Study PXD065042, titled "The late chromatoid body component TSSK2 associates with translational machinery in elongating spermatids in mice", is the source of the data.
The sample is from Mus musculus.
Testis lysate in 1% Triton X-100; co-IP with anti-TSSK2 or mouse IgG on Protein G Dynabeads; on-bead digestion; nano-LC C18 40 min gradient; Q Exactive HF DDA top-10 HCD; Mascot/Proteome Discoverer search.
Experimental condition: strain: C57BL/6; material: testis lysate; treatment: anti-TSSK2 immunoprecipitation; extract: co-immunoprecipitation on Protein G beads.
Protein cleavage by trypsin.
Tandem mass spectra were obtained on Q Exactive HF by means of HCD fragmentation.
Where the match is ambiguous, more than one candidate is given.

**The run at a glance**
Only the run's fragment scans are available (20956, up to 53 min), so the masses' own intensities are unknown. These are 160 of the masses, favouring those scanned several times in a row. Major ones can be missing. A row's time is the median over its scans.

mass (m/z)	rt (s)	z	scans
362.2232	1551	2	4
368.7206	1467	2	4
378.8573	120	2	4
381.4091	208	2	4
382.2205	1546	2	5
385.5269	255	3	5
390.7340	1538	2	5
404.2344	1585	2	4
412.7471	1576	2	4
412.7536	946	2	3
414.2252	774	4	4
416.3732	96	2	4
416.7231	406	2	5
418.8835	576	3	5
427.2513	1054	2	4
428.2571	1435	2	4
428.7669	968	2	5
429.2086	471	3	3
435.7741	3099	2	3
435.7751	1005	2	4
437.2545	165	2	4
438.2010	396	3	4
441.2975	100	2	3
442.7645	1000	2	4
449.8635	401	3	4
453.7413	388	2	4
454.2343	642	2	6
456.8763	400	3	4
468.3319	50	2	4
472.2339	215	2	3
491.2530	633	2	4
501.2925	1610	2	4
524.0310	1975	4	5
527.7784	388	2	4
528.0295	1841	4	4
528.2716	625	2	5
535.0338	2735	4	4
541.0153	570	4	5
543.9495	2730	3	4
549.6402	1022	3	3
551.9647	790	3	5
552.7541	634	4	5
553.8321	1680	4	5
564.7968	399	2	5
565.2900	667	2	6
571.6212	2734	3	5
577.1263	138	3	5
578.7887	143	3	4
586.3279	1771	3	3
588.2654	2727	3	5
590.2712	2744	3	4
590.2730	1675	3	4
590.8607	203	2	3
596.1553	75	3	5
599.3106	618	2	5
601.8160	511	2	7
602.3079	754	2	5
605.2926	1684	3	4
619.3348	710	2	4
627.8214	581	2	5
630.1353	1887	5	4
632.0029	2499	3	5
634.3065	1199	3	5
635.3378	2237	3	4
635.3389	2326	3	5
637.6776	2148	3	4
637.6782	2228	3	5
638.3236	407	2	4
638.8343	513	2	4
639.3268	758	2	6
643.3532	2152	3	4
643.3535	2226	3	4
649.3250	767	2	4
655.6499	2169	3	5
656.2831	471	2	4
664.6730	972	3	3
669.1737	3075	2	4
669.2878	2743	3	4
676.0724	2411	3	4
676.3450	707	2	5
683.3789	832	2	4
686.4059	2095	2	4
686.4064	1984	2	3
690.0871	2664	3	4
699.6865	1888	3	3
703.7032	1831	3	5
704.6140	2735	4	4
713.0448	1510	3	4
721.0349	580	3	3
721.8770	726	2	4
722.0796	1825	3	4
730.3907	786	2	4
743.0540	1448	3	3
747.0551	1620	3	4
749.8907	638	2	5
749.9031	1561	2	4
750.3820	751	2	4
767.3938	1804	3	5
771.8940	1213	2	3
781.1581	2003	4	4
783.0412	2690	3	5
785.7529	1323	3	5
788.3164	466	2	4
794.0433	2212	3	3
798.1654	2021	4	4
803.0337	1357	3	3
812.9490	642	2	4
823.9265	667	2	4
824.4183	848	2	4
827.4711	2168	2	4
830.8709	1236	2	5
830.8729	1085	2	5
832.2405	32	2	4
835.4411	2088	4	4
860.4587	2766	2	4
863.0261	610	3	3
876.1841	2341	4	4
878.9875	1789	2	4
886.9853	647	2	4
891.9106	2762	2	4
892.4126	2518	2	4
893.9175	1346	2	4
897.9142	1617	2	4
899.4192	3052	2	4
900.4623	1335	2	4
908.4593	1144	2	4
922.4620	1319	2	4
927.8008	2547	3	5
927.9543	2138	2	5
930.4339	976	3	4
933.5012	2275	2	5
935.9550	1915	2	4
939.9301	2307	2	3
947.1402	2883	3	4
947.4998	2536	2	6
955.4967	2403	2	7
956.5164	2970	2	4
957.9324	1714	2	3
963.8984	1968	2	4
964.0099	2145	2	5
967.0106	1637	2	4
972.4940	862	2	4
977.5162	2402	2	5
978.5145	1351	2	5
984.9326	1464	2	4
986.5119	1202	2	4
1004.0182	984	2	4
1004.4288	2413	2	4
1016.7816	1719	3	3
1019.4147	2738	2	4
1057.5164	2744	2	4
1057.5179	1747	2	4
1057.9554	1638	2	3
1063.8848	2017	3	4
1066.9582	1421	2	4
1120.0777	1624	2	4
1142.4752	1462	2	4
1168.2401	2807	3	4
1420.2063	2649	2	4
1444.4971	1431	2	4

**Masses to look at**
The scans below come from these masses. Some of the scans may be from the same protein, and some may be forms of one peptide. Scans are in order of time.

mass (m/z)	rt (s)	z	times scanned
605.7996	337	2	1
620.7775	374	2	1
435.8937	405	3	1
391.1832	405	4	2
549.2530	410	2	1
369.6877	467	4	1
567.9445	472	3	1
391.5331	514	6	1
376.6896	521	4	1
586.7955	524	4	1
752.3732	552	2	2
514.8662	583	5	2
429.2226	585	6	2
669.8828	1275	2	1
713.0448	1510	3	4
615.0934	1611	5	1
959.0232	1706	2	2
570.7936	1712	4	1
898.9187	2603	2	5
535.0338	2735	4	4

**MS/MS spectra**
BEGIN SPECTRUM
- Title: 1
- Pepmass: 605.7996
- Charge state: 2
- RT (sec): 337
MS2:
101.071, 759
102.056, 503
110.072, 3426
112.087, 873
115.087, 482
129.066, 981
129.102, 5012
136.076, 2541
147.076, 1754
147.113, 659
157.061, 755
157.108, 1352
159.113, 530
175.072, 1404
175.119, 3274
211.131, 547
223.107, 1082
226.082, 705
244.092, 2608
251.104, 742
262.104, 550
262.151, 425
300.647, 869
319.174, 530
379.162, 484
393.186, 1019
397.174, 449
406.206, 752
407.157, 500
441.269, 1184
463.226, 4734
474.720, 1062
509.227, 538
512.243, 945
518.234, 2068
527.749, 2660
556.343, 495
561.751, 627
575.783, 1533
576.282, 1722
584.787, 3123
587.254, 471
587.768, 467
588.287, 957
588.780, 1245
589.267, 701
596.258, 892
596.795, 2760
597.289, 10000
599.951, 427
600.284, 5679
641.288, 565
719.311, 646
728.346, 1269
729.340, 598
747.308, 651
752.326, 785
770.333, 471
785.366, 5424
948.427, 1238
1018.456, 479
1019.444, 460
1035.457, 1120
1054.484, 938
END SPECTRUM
Ranked matches: {"RQREESYSR": "99%"}
Source protein: Splicing factor, proline- and glutamine-rich (Sfpq, Q8VIJ6)
Fragment matches: 175.119 -> y(1), 262.151 -> y(2), 512.243 -> y(4), 641.288 -> y(5), 770.333 -> y(6), 1054.484 -> y(8), 527.749 -> y(8)++, 441.269 -> b(3), 157.108 -> y(1)-H2O, 752.326 -> y(6)-H2O, 596.795 -> p-H2O++, 597.289 -> p-NH3++, 101.071 -> Q immonium, 102.056 -> E immonium, 112.087 -> R-NH3 immonium, 136.076 -> Y immonium

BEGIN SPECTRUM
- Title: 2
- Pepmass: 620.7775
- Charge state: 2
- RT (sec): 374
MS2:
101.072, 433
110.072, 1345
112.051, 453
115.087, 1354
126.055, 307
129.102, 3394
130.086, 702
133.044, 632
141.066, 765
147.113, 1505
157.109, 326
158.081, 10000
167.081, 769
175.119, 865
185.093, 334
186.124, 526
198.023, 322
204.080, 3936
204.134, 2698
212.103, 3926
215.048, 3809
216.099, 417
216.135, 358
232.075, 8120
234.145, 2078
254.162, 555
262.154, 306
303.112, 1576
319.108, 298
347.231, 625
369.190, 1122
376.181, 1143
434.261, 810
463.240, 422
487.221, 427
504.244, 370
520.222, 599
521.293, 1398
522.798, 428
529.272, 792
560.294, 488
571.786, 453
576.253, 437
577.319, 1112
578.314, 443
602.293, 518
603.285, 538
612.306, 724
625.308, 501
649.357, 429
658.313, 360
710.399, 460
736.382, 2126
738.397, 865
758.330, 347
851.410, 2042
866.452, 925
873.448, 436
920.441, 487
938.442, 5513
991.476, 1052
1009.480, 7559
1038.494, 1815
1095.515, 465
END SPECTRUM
Ranked matches: {"AC[+57.0215]ASDSQSSISK": "99%"}
Source protein: Phosphatidylinositol-3,5-bisphosphate 3-phosphatase MTMR3 (Mtmr3, Q8K296)
Fragment matches: 147.113 -> y(1), 234.145 -> y(2), 347.231 -> y(3), 434.261 -> y(4), 521.293 -> y(5), 649.357 -> y(6), 736.382 -> y(7), 851.410 -> y(8), 938.442 -> y(9), 1009.480 -> y(10), 232.075 -> b(2), 303.112 -> b(3), 129.102 -> y(1)-H2O, 130.086 -> y(1)-NH3, 216.135 -> y(2)-H2O, 991.476 -> y(10)-H2O, 576.253 -> y(11)-H2O++, 204.080 -> a(2), 216.099 -> internal SQ, 319.108 -> internal C[+57.0215]AS, 101.072 -> Q immonium, 133.044 -> C(cam) immonium
Probable co-eluting peptide: RPDQQLQGDGK [z=2] - 204.134 -> y(2), 254.162 -> b(2), 369.190 -> b(3), 376.181 -> y(4), 504.244 -> y(5), 625.308 -> b(5), 866.452 -> b(7), 873.448 -> y(8), 1038.494 -> b(9), 1095.515 -> b(10)

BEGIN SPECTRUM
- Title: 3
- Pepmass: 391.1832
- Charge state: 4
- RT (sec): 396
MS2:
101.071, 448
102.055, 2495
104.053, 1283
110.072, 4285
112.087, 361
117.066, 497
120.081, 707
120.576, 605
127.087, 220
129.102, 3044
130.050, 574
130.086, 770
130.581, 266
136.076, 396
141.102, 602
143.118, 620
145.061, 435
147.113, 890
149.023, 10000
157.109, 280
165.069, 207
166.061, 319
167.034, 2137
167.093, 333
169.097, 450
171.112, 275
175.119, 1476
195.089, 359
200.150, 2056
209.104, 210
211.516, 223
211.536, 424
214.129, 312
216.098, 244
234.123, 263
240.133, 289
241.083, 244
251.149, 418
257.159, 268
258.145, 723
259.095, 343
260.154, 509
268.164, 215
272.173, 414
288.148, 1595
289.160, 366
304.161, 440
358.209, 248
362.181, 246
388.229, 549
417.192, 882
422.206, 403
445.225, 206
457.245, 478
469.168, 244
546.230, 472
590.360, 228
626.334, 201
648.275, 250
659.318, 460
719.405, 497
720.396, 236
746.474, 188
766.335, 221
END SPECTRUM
Ranked matches: {"RMEELHSQEM[+15.9949]QK": "99%"}
Source protein: Splicing factor, proline- and glutamine-rich (Sfpq, Q8VIJ6)
Fragment matches: 147.113 -> y(1), 422.206 -> y(3), 766.335 -> y(6), 288.148 -> b(2), 417.192 -> b(3), 546.230 -> b(4), 659.318 -> b(5), 129.102 -> y(1)-H2O, 130.086 -> y(1)-NH3, 257.159 -> y(2)-H2O, 258.145 -> y(2)-NH3, 358.209 -> y(3)-CH4SO, 260.154 -> a(2), 101.071 -> Q immonium, 102.055 -> E immonium, 104.053 -> M immonium, 110.072 -> H immonium, 112.087 -> R-NH3 immonium

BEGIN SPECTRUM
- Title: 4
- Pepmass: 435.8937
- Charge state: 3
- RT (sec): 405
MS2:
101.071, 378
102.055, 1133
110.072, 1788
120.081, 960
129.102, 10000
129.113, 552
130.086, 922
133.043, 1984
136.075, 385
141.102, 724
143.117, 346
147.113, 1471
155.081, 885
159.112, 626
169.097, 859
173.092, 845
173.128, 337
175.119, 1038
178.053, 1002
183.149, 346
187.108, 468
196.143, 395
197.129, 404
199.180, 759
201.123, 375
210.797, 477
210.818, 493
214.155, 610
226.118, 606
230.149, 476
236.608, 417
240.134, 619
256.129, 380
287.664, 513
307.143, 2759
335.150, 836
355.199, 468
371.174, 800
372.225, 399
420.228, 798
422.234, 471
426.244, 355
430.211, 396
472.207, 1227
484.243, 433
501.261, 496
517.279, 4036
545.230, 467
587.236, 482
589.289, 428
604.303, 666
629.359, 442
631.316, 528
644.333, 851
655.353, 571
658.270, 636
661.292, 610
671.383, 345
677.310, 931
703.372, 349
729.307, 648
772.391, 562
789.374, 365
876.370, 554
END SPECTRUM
Ranked matches: {"KGSVEKC[+57.0215]PLC[+57.0215]K": "99%"}
Source protein: DnaJ homolog subfamily A member 4 (Dnaja4, Q9JMC3)
Fragment matches: 147.113 -> y(1), 307.143 -> y(2), 420.228 -> y(3), 517.279 -> y(4), 677.310 -> y(5), 589.289 -> y(10)++, 372.225 -> b(4), 501.261 -> b(5), 629.359 -> b(6), 129.102 -> y(1)-H2O, 130.086 -> y(1)-NH3, 169.097 -> b(2)-NH3, 256.129 -> b(3)-NH3, 355.199 -> b(4)-NH3, 484.243 -> b(5)-NH3, 371.174 -> internal C[+57.0215]PL, 102.055 -> E immonium, 133.043 -> C(cam) immonium

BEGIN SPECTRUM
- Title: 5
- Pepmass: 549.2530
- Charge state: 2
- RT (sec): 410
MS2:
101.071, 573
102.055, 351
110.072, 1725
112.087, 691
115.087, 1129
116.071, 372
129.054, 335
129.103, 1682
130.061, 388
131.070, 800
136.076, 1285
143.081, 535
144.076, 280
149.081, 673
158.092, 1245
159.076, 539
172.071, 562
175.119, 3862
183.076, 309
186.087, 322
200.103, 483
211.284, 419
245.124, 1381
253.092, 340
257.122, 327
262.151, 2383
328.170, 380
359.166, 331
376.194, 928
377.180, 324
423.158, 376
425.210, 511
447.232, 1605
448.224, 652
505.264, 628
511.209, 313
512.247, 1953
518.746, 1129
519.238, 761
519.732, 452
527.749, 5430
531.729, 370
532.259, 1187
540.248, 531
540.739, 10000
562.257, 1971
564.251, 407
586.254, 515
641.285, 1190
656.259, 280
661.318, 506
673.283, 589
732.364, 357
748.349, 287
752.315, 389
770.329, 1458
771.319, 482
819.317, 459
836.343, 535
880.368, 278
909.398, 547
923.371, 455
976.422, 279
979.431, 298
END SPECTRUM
Relative to scan 1, this peptide measures about 113.09 Da lighter. The peaks in common include scan 1's y(1), y(2), y(4), y(5) and y(6). Shifted by that mass: scan 1's b(3) to 328.170 (b(2) here).
Ranked matches: {"[+43.0058]-QREESYSR": "85%"}
Source protein: Splicing factor, proline- and glutamine-rich (Sfpq, Q8VIJ6)
Fragment matches: 175.119 -> y(1), 262.151 -> y(2), 425.210 -> y(3), 512.247 -> y(4), 641.285 -> y(5), 770.329 -> y(6), 172.071 -> b(1), 328.170 -> b(2), 586.254 -> b(4), 673.283 -> b(5), 836.343 -> b(6), 923.371 -> b(7), 158.092 -> y(1)-NH3, 245.124 -> y(2)-NH3, 752.315 -> y(6)-H2O, 909.398 -> y(7)-NH3, 656.259 -> b(5)-NH3, 819.317 -> b(6)-NH3, 144.076 -> a(1), 540.248 -> p-H2O++, 540.739 -> p-NH3++, 101.071 -> Q immonium, 102.055 -> E immonium, 112.087 -> R-NH3 immonium, 136.076 -> Y immonium

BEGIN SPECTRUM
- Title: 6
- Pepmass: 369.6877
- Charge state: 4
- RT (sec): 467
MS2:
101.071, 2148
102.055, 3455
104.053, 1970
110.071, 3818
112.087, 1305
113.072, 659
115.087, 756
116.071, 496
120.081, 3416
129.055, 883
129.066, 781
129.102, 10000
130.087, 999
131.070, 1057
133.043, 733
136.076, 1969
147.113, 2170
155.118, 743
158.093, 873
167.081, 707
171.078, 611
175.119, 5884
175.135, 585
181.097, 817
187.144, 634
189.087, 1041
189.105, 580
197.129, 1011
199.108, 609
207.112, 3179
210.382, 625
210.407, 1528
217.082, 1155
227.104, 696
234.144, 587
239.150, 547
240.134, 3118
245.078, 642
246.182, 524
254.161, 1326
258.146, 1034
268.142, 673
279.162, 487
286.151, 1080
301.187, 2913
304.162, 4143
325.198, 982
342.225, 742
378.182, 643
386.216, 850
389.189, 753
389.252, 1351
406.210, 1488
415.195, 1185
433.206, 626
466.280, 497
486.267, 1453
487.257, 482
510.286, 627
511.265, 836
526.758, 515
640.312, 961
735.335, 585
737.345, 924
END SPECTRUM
Ranked matches: {"KEMQLRQEEER": "99%"}
Source protein: Splicing factor, proline- and glutamine-rich (Sfpq, Q8VIJ6)
Fragment matches: 175.119 -> y(1), 304.162 -> y(2), 433.206 -> y(3), 258.146 -> b(2), 389.189 -> b(3), 158.093 -> y(1)-NH3, 286.151 -> y(2)-H2O, 415.195 -> y(3)-H2O, 240.134 -> b(2)-H2O, 101.071 -> Q immonium, 102.055 -> E immonium, 104.053 -> M immonium, 112.087 -> R-NH3 immonium

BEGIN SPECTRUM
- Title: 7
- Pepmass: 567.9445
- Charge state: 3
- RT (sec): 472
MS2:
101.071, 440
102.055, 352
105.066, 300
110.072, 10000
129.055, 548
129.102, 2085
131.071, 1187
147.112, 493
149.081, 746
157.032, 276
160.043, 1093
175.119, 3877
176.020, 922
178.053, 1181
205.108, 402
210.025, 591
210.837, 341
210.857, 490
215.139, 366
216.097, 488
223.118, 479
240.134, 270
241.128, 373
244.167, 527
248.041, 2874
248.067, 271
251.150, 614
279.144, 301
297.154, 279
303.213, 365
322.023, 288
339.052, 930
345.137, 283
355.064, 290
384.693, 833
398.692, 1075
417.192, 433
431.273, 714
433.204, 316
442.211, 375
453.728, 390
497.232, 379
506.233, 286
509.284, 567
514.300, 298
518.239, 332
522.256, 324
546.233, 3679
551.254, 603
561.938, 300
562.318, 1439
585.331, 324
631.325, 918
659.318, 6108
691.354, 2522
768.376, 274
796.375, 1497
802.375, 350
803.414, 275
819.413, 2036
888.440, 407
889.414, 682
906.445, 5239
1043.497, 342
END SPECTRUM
Relative to scan 3, this peptide measures about 140.11 Da heavier. Recurring here: scan 3's b(3), b(4) and b(5). Shifted by that mass: that scan's y(3) to 562.318 (y(4) here), y(6) to 906.445 (y(7) here).
Ranked matches: {"RMEELHSQEMQKR": "99%"}
Source protein: Splicing factor, proline- and glutamine-rich (Sfpq, Q8VIJ6)
Fragment matches: 175.119 -> y(1), 303.213 -> y(2), 431.273 -> y(3), 562.318 -> y(4), 691.354 -> y(5), 819.413 -> y(6), 906.445 -> y(7), 453.728 -> y(7)++, 1043.497 -> y(8), 522.256 -> y(8)++, 417.192 -> b(3), 546.233 -> b(4), 659.318 -> b(5), 796.375 -> b(6), 398.692 -> b(6)++, 442.211 -> b(7)++, 506.233 -> b(8)++, 888.440 -> y(7)-H2O, 889.414 -> y(7)-NH3, 433.204 -> b(7)-H2O++, 497.232 -> b(8)-H2O++, 518.239 -> a(4), 631.325 -> a(5), 768.376 -> a(6), 561.938 -> p-H2O+++, 216.097 -> internal SQ, 251.150 -> internal LH, 101.071 -> Q immonium, 102.055 -> E immonium, 110.072 -> H immonium

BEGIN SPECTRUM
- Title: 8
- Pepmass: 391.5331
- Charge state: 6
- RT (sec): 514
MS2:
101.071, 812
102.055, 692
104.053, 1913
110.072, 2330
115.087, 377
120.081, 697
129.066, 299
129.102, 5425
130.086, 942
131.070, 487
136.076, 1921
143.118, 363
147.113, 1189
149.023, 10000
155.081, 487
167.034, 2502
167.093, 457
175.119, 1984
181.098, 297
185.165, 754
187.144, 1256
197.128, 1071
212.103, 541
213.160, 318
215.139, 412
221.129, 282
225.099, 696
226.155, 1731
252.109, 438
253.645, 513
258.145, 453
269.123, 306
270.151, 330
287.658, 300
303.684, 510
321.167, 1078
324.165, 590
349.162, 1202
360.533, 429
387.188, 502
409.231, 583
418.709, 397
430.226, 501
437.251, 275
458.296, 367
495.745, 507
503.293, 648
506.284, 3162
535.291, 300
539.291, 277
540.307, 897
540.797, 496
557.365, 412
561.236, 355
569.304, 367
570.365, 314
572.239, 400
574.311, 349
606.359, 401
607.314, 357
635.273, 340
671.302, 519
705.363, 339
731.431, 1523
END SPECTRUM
Ranked matches: {"MPGGPKPGGGPGM[+15.9949]GAPGGHPKPPHR": "80%", "M[+15.9949]PGGPKPGGGPGMGAPGGHPKPPHR": "5%"}
Positional isomers that this scan does not fully resolve.
Source protein: Splicing factor, proline- and glutamine-rich (Sfpq, Q8VIJ6)
Fragment matches for the leading candidate: 175.119 -> y(1), 409.231 -> y(3), 506.284 -> y(4), 253.645 -> y(4)++, 731.431 -> y(6), 360.533 -> y(10)+++, 418.709 -> b(10)++, 495.745 -> b(12)++, 212.103 -> internal PGG, 252.109 -> internal GGH, 269.123 -> internal PGGG, 349.162 -> internal PGGH, 437.251 -> internal PGGPK, 574.311 -> internal PGGHPK, 104.053 -> M immonium, 110.072 -> H immonium

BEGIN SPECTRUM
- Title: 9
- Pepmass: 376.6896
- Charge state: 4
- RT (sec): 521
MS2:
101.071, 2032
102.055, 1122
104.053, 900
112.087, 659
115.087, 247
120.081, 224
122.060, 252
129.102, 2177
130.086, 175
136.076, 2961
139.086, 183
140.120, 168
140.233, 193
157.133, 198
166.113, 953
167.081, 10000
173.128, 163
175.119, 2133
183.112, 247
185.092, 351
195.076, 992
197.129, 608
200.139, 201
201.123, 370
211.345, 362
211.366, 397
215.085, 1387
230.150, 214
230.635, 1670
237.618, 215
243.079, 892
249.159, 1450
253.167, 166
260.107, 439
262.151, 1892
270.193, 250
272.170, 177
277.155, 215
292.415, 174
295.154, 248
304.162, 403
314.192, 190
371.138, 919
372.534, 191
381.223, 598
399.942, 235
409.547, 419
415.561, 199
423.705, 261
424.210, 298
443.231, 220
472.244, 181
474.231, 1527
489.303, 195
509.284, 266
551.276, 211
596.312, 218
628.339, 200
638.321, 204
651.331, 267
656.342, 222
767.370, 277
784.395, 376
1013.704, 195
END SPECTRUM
Ranked matches: {"EMQLRQEEERR": "99%"}
Source protein: Splicing factor, proline- and glutamine-rich (Sfpq, Q8VIJ6)
Fragment matches: 175.119 -> y(1), 166.113 -> y(2)++, 230.635 -> y(3)++, 295.154 -> y(4)++, 423.705 -> y(6)++, 372.534 -> y(8)+++, 314.192 -> y(2)-NH3, 443.231 -> y(3)-NH3, 243.079 -> b(2)-H2O, 371.138 -> b(3)-H2O, 102.055 -> a(1), 101.071 -> Q immonium, 104.053 -> M immonium, 112.087 -> R-NH3 immonium

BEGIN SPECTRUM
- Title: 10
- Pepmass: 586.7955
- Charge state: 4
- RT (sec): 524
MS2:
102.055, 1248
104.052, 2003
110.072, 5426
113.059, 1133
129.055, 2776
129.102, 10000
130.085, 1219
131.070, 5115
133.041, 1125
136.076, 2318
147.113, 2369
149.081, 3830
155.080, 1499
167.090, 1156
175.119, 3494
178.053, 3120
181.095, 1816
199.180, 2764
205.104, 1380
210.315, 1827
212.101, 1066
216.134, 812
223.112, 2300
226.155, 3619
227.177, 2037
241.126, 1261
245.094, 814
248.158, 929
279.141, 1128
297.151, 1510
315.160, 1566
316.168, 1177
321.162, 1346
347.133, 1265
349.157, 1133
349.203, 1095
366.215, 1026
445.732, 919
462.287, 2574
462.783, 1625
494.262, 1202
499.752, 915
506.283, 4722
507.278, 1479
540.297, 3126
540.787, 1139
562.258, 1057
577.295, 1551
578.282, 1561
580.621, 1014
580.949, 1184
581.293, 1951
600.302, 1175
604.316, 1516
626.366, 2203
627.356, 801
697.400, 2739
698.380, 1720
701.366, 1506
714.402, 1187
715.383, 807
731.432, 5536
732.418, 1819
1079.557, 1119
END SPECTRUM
Ranked matches: {"M[+15.9949]PGGPKPGGGPGMGAPGGHPKPPHR": "65%", "MPGGPKPGGGPGM[+15.9949]GAPGGHPKPPHR": "20%"}
Positional isomers that this scan does not fully resolve.
Source protein: Splicing factor, proline- and glutamine-rich (Sfpq, Q8VIJ6)
Fragment matches for the leading candidate: 175.119 -> y(1), 506.283 -> y(4), 731.432 -> y(6), 366.215 -> y(6)++, 540.297 -> y(10)++, 604.316 -> y(12)++, 245.094 -> b(2), 714.402 -> y(6)-NH3, 181.095 -> b(2)-CH4SO, 212.101 -> internal PGG, 104.052 -> M immonium, 110.072 -> H immonium

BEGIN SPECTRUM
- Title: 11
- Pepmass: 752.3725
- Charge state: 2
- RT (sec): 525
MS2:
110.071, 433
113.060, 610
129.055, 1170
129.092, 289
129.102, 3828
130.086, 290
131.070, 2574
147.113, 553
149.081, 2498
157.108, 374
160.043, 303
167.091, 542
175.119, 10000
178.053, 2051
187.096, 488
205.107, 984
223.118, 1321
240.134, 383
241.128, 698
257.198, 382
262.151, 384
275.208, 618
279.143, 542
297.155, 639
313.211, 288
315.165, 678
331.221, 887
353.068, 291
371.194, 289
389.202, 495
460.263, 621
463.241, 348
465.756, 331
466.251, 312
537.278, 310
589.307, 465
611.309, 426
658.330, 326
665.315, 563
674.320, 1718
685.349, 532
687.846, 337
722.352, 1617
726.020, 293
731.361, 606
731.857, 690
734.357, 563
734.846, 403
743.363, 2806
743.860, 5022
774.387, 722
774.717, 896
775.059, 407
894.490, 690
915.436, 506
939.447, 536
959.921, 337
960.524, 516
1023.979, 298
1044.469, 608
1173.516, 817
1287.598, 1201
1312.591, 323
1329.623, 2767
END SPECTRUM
Ranked matches: {"EMQLRQEEERR": "99%"}
Source protein: Splicing factor, proline- and glutamine-rich (Sfpq, Q8VIJ6)
Fragment matches: 175.119 -> y(1), 331.221 -> y(2), 460.263 -> y(3), 589.307 -> y(4), 687.846 -> y(10)++, 658.330 -> b(5), 915.436 -> b(7), 1044.469 -> b(8), 1173.516 -> b(9), 1329.623 -> b(10), 665.315 -> b(10)++, 157.108 -> y(1)-H2O, 313.211 -> y(2)-H2O, 1312.591 -> b(10)-NH3, 743.363 -> p-H2O++, 743.860 -> p-NH3++

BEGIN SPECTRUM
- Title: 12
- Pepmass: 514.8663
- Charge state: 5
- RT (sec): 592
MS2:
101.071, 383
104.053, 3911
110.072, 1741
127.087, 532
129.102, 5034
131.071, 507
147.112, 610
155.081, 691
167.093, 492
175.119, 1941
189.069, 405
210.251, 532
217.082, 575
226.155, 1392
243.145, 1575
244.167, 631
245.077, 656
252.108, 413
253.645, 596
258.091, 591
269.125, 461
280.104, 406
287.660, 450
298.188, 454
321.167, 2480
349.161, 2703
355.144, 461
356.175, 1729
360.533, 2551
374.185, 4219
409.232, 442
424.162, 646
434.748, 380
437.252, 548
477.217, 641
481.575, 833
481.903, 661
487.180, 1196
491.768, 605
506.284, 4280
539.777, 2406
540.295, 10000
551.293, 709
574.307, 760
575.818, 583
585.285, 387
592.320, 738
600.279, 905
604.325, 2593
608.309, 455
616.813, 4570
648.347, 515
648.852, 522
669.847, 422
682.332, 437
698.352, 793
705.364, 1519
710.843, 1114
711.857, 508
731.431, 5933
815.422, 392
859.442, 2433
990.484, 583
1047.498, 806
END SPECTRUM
Ranked matches: {"GGKMPGGPKPGGGPGMGAPGGHPKPPHR": "99%"}
Source protein: Splicing factor, proline- and glutamine-rich (Sfpq, Q8VIJ6)
Fragment matches: 175.119 -> y(1), 409.232 -> y(3), 506.284 -> y(4), 253.645 -> y(4)++, 731.431 -> y(6), 434.748 -> y(7)++, 491.768 -> y(9)++, 540.295 -> y(10)++, 360.533 -> y(10)+++, 575.818 -> y(11)++, 604.325 -> y(12)++, 669.847 -> y(13)++, 698.352 -> y(14)++, 243.145 -> b(3), 374.185 -> b(4), 585.285 -> b(7), 682.332 -> b(8), 539.777 -> b(13)++, 616.813 -> b(15)++, 710.843 -> b(17)++, 356.175 -> b(4)-H2O, 127.087 -> internal PG-CO, 155.081 -> internal PG, 189.069 -> internal GM, 226.155 -> internal PK, 252.108 -> internal GGH, 269.125 -> internal PGGG, 349.161 -> internal PGGH, 437.252 -> internal PGGPK, 574.307 -> internal PGGHPK, 104.053 -> M immonium, 110.072 -> H immonium

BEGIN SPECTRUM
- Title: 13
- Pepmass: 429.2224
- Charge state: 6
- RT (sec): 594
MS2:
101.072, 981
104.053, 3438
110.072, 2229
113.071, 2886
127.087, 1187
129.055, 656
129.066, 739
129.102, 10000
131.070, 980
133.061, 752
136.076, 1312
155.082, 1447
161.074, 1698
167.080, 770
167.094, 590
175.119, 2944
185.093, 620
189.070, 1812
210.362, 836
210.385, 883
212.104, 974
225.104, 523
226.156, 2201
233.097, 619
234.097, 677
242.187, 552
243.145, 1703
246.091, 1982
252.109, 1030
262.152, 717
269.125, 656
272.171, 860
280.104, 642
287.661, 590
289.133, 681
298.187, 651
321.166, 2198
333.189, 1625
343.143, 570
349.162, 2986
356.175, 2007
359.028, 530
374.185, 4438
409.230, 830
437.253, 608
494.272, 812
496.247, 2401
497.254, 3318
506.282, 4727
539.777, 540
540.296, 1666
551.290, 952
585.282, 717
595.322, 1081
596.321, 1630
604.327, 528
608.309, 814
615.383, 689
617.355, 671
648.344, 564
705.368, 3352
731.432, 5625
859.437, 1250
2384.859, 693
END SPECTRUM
The same neutral mass as scan 12, at another charge and at about the same time. Shared peaks include scan 12's b(7), b(13)++, y(1), y(3), y(4), y(6), y(10)++ and y(12)++.
Ranked matches: {"GGKMPGGPKPGGGPGMGAPGGHPKPPHR": "90%"}
Source protein: Splicing factor, proline- and glutamine-rich (Sfpq, Q8VIJ6)
Fragment matches: 175.119 -> y(1), 409.230 -> y(3), 506.282 -> y(4), 731.432 -> y(6), 540.296 -> y(10)++, 604.327 -> y(12)++, 243.145 -> b(3), 374.185 -> b(4), 585.282 -> b(7), 539.777 -> b(13)++, 617.355 -> y(5)-NH3, 113.071 -> b(3)-H2O++, 356.175 -> b(4)-H2O, 212.104 -> internal PGG, 246.091 -> internal GMG, 252.109 -> internal GGH, 269.125 -> internal PGGG, 343.143 -> internal MPGG, 349.162 -> internal PGGH, 437.253 -> internal PGGPK, 494.272 -> internal PKPGGG, 104.053 -> M immonium, 110.072 -> H immonium

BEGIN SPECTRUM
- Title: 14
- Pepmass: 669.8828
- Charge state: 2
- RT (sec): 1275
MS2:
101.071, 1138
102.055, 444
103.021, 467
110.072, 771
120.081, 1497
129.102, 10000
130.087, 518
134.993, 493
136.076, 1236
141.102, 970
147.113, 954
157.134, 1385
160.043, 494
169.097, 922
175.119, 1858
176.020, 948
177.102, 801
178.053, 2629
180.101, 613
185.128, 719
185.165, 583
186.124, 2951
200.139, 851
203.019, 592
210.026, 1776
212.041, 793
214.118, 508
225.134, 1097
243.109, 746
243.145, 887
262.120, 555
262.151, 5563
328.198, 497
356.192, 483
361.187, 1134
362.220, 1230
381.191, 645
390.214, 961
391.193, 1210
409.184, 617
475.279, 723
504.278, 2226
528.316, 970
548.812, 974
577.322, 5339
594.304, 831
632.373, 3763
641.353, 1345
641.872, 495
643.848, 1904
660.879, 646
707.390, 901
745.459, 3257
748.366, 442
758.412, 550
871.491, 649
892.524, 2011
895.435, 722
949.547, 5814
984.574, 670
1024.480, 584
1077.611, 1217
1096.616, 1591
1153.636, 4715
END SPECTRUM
Ranked matches: {"GKGFGFIKLESR": "99%"}
Source protein: Splicing factor, proline- and glutamine-rich (Sfpq, Q8VIJ6)
Fragment matches: 175.119 -> y(1), 262.151 -> y(2), 391.193 -> y(3), 504.278 -> y(4), 632.373 -> y(5), 745.459 -> y(6), 892.524 -> y(7), 949.547 -> y(8), 475.279 -> y(8)++, 1096.616 -> y(9), 548.812 -> y(9)++, 1153.636 -> y(10), 577.322 -> y(10)++, 186.124 -> b(2), 243.145 -> b(3), 390.214 -> b(4), 594.304 -> b(6), 707.390 -> b(7), 1077.611 -> b(10), 169.097 -> b(2)-NH3, 225.134 -> b(3)-H2O, 362.220 -> a(4), 660.879 -> p-H2O++, 262.120 -> internal GFG, 409.184 -> internal GFGF, 102.055 -> E immonium, 120.081 -> F immonium

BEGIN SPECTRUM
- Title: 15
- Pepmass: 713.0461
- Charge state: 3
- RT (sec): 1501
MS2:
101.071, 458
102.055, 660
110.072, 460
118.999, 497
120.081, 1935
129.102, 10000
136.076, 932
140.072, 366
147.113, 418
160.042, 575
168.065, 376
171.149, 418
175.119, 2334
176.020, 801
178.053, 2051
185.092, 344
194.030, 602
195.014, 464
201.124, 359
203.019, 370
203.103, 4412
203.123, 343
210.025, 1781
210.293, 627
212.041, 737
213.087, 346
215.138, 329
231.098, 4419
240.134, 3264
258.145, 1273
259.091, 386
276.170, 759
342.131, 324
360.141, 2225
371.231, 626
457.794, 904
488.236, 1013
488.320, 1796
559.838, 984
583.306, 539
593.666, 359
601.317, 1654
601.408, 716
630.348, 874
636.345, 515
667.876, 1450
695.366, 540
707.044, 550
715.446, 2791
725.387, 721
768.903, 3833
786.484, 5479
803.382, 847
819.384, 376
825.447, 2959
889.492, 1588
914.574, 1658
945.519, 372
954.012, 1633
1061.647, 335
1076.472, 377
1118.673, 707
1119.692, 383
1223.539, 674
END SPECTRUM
Ranked matches: {"TEEKISDSEGFKANLSLLR": "99%"}
Source protein: Splicing factor, proline- and glutamine-rich (Sfpq, Q8VIJ6)
Fragment matches: 175.119 -> y(1), 488.320 -> y(4), 601.408 -> y(5), 715.446 -> y(6), 786.484 -> y(7), 914.574 -> y(8), 457.794 -> y(8)++, 1061.647 -> y(9), 1118.673 -> y(10), 559.838 -> y(10)++, 667.876 -> y(12)++, 725.387 -> y(13)++, 768.903 -> y(14)++, 825.447 -> y(15)++, 889.492 -> y(16)++, 954.012 -> y(17)++, 636.345 -> y(17)+++, 231.098 -> b(2), 360.141 -> b(3), 488.236 -> b(4), 601.317 -> b(5), 803.382 -> b(7), 1076.472 -> b(10), 1223.539 -> b(11), 213.087 -> b(2)-H2O, 342.131 -> b(3)-H2O, 583.306 -> b(5)-H2O, 203.103 -> a(2), 707.044 -> p-H2O+++, 201.124 -> internal IS, 240.134 -> internal EK-H2O, 258.145 -> internal EK, 259.091 -> internal EE, 276.170 -> internal FK, 371.231 -> internal EKI, 102.055 -> E immonium, 120.081 -> F immonium

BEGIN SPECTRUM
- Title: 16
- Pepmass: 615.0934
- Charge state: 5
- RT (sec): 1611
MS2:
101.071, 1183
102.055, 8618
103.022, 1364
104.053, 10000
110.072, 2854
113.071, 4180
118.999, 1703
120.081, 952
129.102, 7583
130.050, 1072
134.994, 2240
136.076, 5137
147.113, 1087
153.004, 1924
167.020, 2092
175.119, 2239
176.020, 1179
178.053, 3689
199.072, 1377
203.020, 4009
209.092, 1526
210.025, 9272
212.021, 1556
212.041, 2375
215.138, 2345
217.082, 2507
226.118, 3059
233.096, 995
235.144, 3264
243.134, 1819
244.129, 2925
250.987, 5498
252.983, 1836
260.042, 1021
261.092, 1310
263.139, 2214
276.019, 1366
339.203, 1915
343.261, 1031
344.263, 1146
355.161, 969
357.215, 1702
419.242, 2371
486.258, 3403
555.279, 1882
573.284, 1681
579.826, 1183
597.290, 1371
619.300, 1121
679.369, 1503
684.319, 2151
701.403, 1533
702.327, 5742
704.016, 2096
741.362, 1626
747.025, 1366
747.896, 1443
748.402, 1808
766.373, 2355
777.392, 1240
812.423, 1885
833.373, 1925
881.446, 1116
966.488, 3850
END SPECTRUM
Ranked matches: {"DKLESEMEDAYHEHQANLLRQDLMR": "99%"}
Source protein: Splicing factor, proline- and glutamine-rich (Sfpq, Q8VIJ6)
Fragment matches: 175.119 -> y(1), 419.242 -> y(3), 579.826 -> y(9)++, 679.369 -> y(11)++, 747.896 -> y(12)++, 812.423 -> y(13)++, 704.016 -> y(17)+++, 747.025 -> y(18)+++, 244.129 -> b(2), 357.215 -> b(3), 486.258 -> b(4), 573.284 -> b(5), 702.327 -> b(6), 833.373 -> b(7), 226.118 -> b(2)-H2O, 339.203 -> b(3)-H2O, 555.279 -> b(5)-H2O, 684.319 -> b(6)-H2O, 101.071 -> Q immonium, 102.055 -> E immonium, 104.053 -> M immonium, 110.072 -> H immonium, 136.076 -> Y immonium, 748.402 -> y(12)++ iso1

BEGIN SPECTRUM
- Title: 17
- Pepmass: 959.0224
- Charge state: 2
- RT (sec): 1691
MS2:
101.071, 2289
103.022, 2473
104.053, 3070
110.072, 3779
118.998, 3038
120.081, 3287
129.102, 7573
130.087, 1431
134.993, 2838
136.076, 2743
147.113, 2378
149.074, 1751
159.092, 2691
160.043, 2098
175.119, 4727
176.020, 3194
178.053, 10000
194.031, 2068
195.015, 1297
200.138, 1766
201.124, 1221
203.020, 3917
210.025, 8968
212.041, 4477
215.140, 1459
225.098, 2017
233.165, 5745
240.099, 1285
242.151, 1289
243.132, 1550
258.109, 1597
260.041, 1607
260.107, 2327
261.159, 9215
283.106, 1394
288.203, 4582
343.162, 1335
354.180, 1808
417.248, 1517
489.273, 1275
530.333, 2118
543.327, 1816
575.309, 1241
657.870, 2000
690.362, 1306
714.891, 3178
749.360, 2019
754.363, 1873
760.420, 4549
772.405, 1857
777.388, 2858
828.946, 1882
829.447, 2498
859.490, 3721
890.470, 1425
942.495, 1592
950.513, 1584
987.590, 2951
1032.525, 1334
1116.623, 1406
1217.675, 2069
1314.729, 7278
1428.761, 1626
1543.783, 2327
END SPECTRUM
Ranked matches: {"FLIDNPTEKVTEIELR": "99%"}
Source protein: Cleavage and polyadenylation specificity factor subunit 2 (Cpsf2, O35218)
Fragment matches: 175.119 -> y(1), 288.203 -> y(2), 417.248 -> y(3), 530.333 -> y(4), 760.420 -> y(6), 859.490 -> y(7), 987.590 -> y(8), 1116.623 -> y(9), 1217.675 -> y(10), 1314.729 -> y(11), 657.870 -> y(11)++, 1428.761 -> y(12), 714.891 -> y(12)++, 1543.783 -> y(13), 772.405 -> y(13)++, 828.946 -> y(14)++, 261.159 -> b(2), 489.273 -> b(4), 233.165 -> a(2), 950.513 -> p-NH3++, 343.162 -> internal IDN, 120.081 -> F immonium, 829.447 -> y(14)++ iso1

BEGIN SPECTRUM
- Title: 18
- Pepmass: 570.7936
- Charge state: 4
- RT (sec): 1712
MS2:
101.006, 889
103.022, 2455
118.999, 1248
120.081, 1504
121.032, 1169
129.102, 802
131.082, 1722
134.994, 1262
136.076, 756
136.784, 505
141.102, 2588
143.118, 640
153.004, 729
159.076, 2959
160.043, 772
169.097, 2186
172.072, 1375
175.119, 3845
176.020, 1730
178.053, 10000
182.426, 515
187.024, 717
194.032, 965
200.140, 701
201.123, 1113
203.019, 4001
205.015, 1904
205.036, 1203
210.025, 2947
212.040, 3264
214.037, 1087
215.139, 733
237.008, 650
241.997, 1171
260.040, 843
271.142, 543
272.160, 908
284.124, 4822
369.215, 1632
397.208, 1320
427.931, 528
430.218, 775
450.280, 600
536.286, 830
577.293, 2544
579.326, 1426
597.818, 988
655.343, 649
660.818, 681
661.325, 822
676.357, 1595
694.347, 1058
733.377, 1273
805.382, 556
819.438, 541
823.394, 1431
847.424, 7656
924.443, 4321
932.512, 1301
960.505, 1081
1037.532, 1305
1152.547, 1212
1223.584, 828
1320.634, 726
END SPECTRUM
Ranked matches: {"C[+57.0215]RLFVGNLPADITEDEFKR": "99%"}
Source protein: Splicing factor, proline- and glutamine-rich (Sfpq, Q8VIJ6)
Fragment matches: 175.119 -> y(1), 450.280 -> y(3), 579.326 -> y(4), 694.347 -> y(5), 823.394 -> y(6), 924.443 -> y(7), 1037.532 -> y(8), 1152.547 -> y(9), 1223.584 -> y(10), 1320.634 -> y(11), 660.818 -> y(11)++, 655.343 -> y(17)+++, 430.218 -> b(3), 577.293 -> b(4), 676.357 -> b(5), 733.377 -> b(6), 847.424 -> b(7), 960.505 -> b(8), 805.382 -> y(6)-H2O, 932.512 -> a(8), 284.124 -> internal PAD, 397.208 -> internal LPAD, 120.081 -> F immonium, 661.325 -> y(11)++ iso1

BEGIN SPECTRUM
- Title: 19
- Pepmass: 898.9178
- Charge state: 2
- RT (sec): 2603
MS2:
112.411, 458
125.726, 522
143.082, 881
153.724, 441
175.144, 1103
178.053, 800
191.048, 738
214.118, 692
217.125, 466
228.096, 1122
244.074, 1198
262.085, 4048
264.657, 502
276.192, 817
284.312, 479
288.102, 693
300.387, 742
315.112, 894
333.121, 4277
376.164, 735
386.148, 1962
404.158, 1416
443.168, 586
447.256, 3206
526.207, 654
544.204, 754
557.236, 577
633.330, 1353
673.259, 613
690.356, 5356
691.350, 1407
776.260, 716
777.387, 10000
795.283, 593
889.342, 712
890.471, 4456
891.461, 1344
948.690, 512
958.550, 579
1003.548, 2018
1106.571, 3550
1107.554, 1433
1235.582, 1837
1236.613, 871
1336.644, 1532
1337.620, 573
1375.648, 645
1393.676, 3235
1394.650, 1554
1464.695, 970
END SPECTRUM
Ranked matches: no reliable match

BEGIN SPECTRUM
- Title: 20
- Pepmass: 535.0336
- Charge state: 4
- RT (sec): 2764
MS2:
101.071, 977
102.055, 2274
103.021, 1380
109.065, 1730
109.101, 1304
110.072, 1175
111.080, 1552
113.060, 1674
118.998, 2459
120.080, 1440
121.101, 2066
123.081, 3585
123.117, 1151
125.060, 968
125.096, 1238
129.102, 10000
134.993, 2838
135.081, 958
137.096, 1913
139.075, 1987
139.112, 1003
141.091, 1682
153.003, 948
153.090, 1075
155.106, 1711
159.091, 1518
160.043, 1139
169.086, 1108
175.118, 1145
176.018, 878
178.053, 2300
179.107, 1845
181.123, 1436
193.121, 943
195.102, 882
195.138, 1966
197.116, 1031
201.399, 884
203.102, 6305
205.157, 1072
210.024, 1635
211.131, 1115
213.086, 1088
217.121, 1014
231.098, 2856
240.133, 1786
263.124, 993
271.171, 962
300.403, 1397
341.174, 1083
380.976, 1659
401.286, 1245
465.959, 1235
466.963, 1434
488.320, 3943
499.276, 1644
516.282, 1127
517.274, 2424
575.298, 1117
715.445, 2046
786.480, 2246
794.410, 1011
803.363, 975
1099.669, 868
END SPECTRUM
The same neutral mass as scan 15, in a different charge state, but 21 min later. Recurring here: scan 15's b(2), y(1), y(4), y(6) and y(7).
Ranked matches: {"TEEKISDSEGFKANLSLLR": "90%"}
Source protein: Splicing factor, proline- and glutamine-rich (Sfpq, Q8VIJ6)
Fragment matches: 175.118 -> y(1), 401.286 -> y(3), 488.320 -> y(4), 715.445 -> y(6), 786.480 -> y(7), 231.098 -> b(2), 213.086 -> b(2)-H2O, 203.102 -> a(2), 102.055 -> E immonium, 120.080 -> F immonium

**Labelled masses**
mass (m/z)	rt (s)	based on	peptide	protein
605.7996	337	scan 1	RQREESYSR	Sfpq
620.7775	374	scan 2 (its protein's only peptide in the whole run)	AC[+57.0215]ASDSQSSISK	Mtmr3 (rests on one peptide)
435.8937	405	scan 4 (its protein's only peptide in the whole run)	KGSVEKC[+57.0215]PLC[+57.0215]K	Dnaja4 (rests on one peptide)
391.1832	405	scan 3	RMEELHSQEM[+15.9949]QK	Sfpq
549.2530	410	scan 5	[+43.0058]-QREESYSR	Sfpq
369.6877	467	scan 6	KEMQLRQEEER	Sfpq
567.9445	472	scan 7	RMEELHSQEMQKR	Sfpq
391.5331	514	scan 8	MPGGPKPGGGPGM[+15.9949]GAPGGHPKPPHR (site uncertain)	Sfpq
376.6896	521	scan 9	EMQLRQEEERR	Sfpq
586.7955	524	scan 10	M[+15.9949]PGGPKPGGGPGMGAPGGHPKPPHR (site uncertain)	Sfpq
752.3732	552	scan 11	EMQLRQEEERR	Sfpq
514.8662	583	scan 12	GGKMPGGPKPGGGPGMGAPGGHPKPPHR	Sfpq
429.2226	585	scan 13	GGKMPGGPKPGGGPGMGAPGGHPKPPHR	Sfpq
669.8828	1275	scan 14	GKGFGFIKLESR	Sfpq
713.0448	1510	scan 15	TEEKISDSEGFKANLSLLR	Sfpq
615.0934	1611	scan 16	DKLESEMEDAYHEHQANLLRQDLMR	Sfpq
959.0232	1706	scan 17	FLIDNPTEKVTEIELR	Cpsf2
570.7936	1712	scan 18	C[+57.0215]RLFVGNLPADITEDEFKR	Sfpq
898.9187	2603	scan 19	unknown	-
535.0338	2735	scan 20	TEEKISDSEGFKANLSLLR	Sfpq

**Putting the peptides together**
- Scans 1, 3, 5, 6, 7, 8, 9, 10, 11, 12, 13, 14, 15, 16, 18 and 20: 12 peptides of Splicing factor, proline- and glutamine-rich (Sfpq, Q8VIJ6). These scans cover residues 201-228, 260-278, 289-307, 323-334, 509-533, 540-564 and 583-591 of its 699 residues.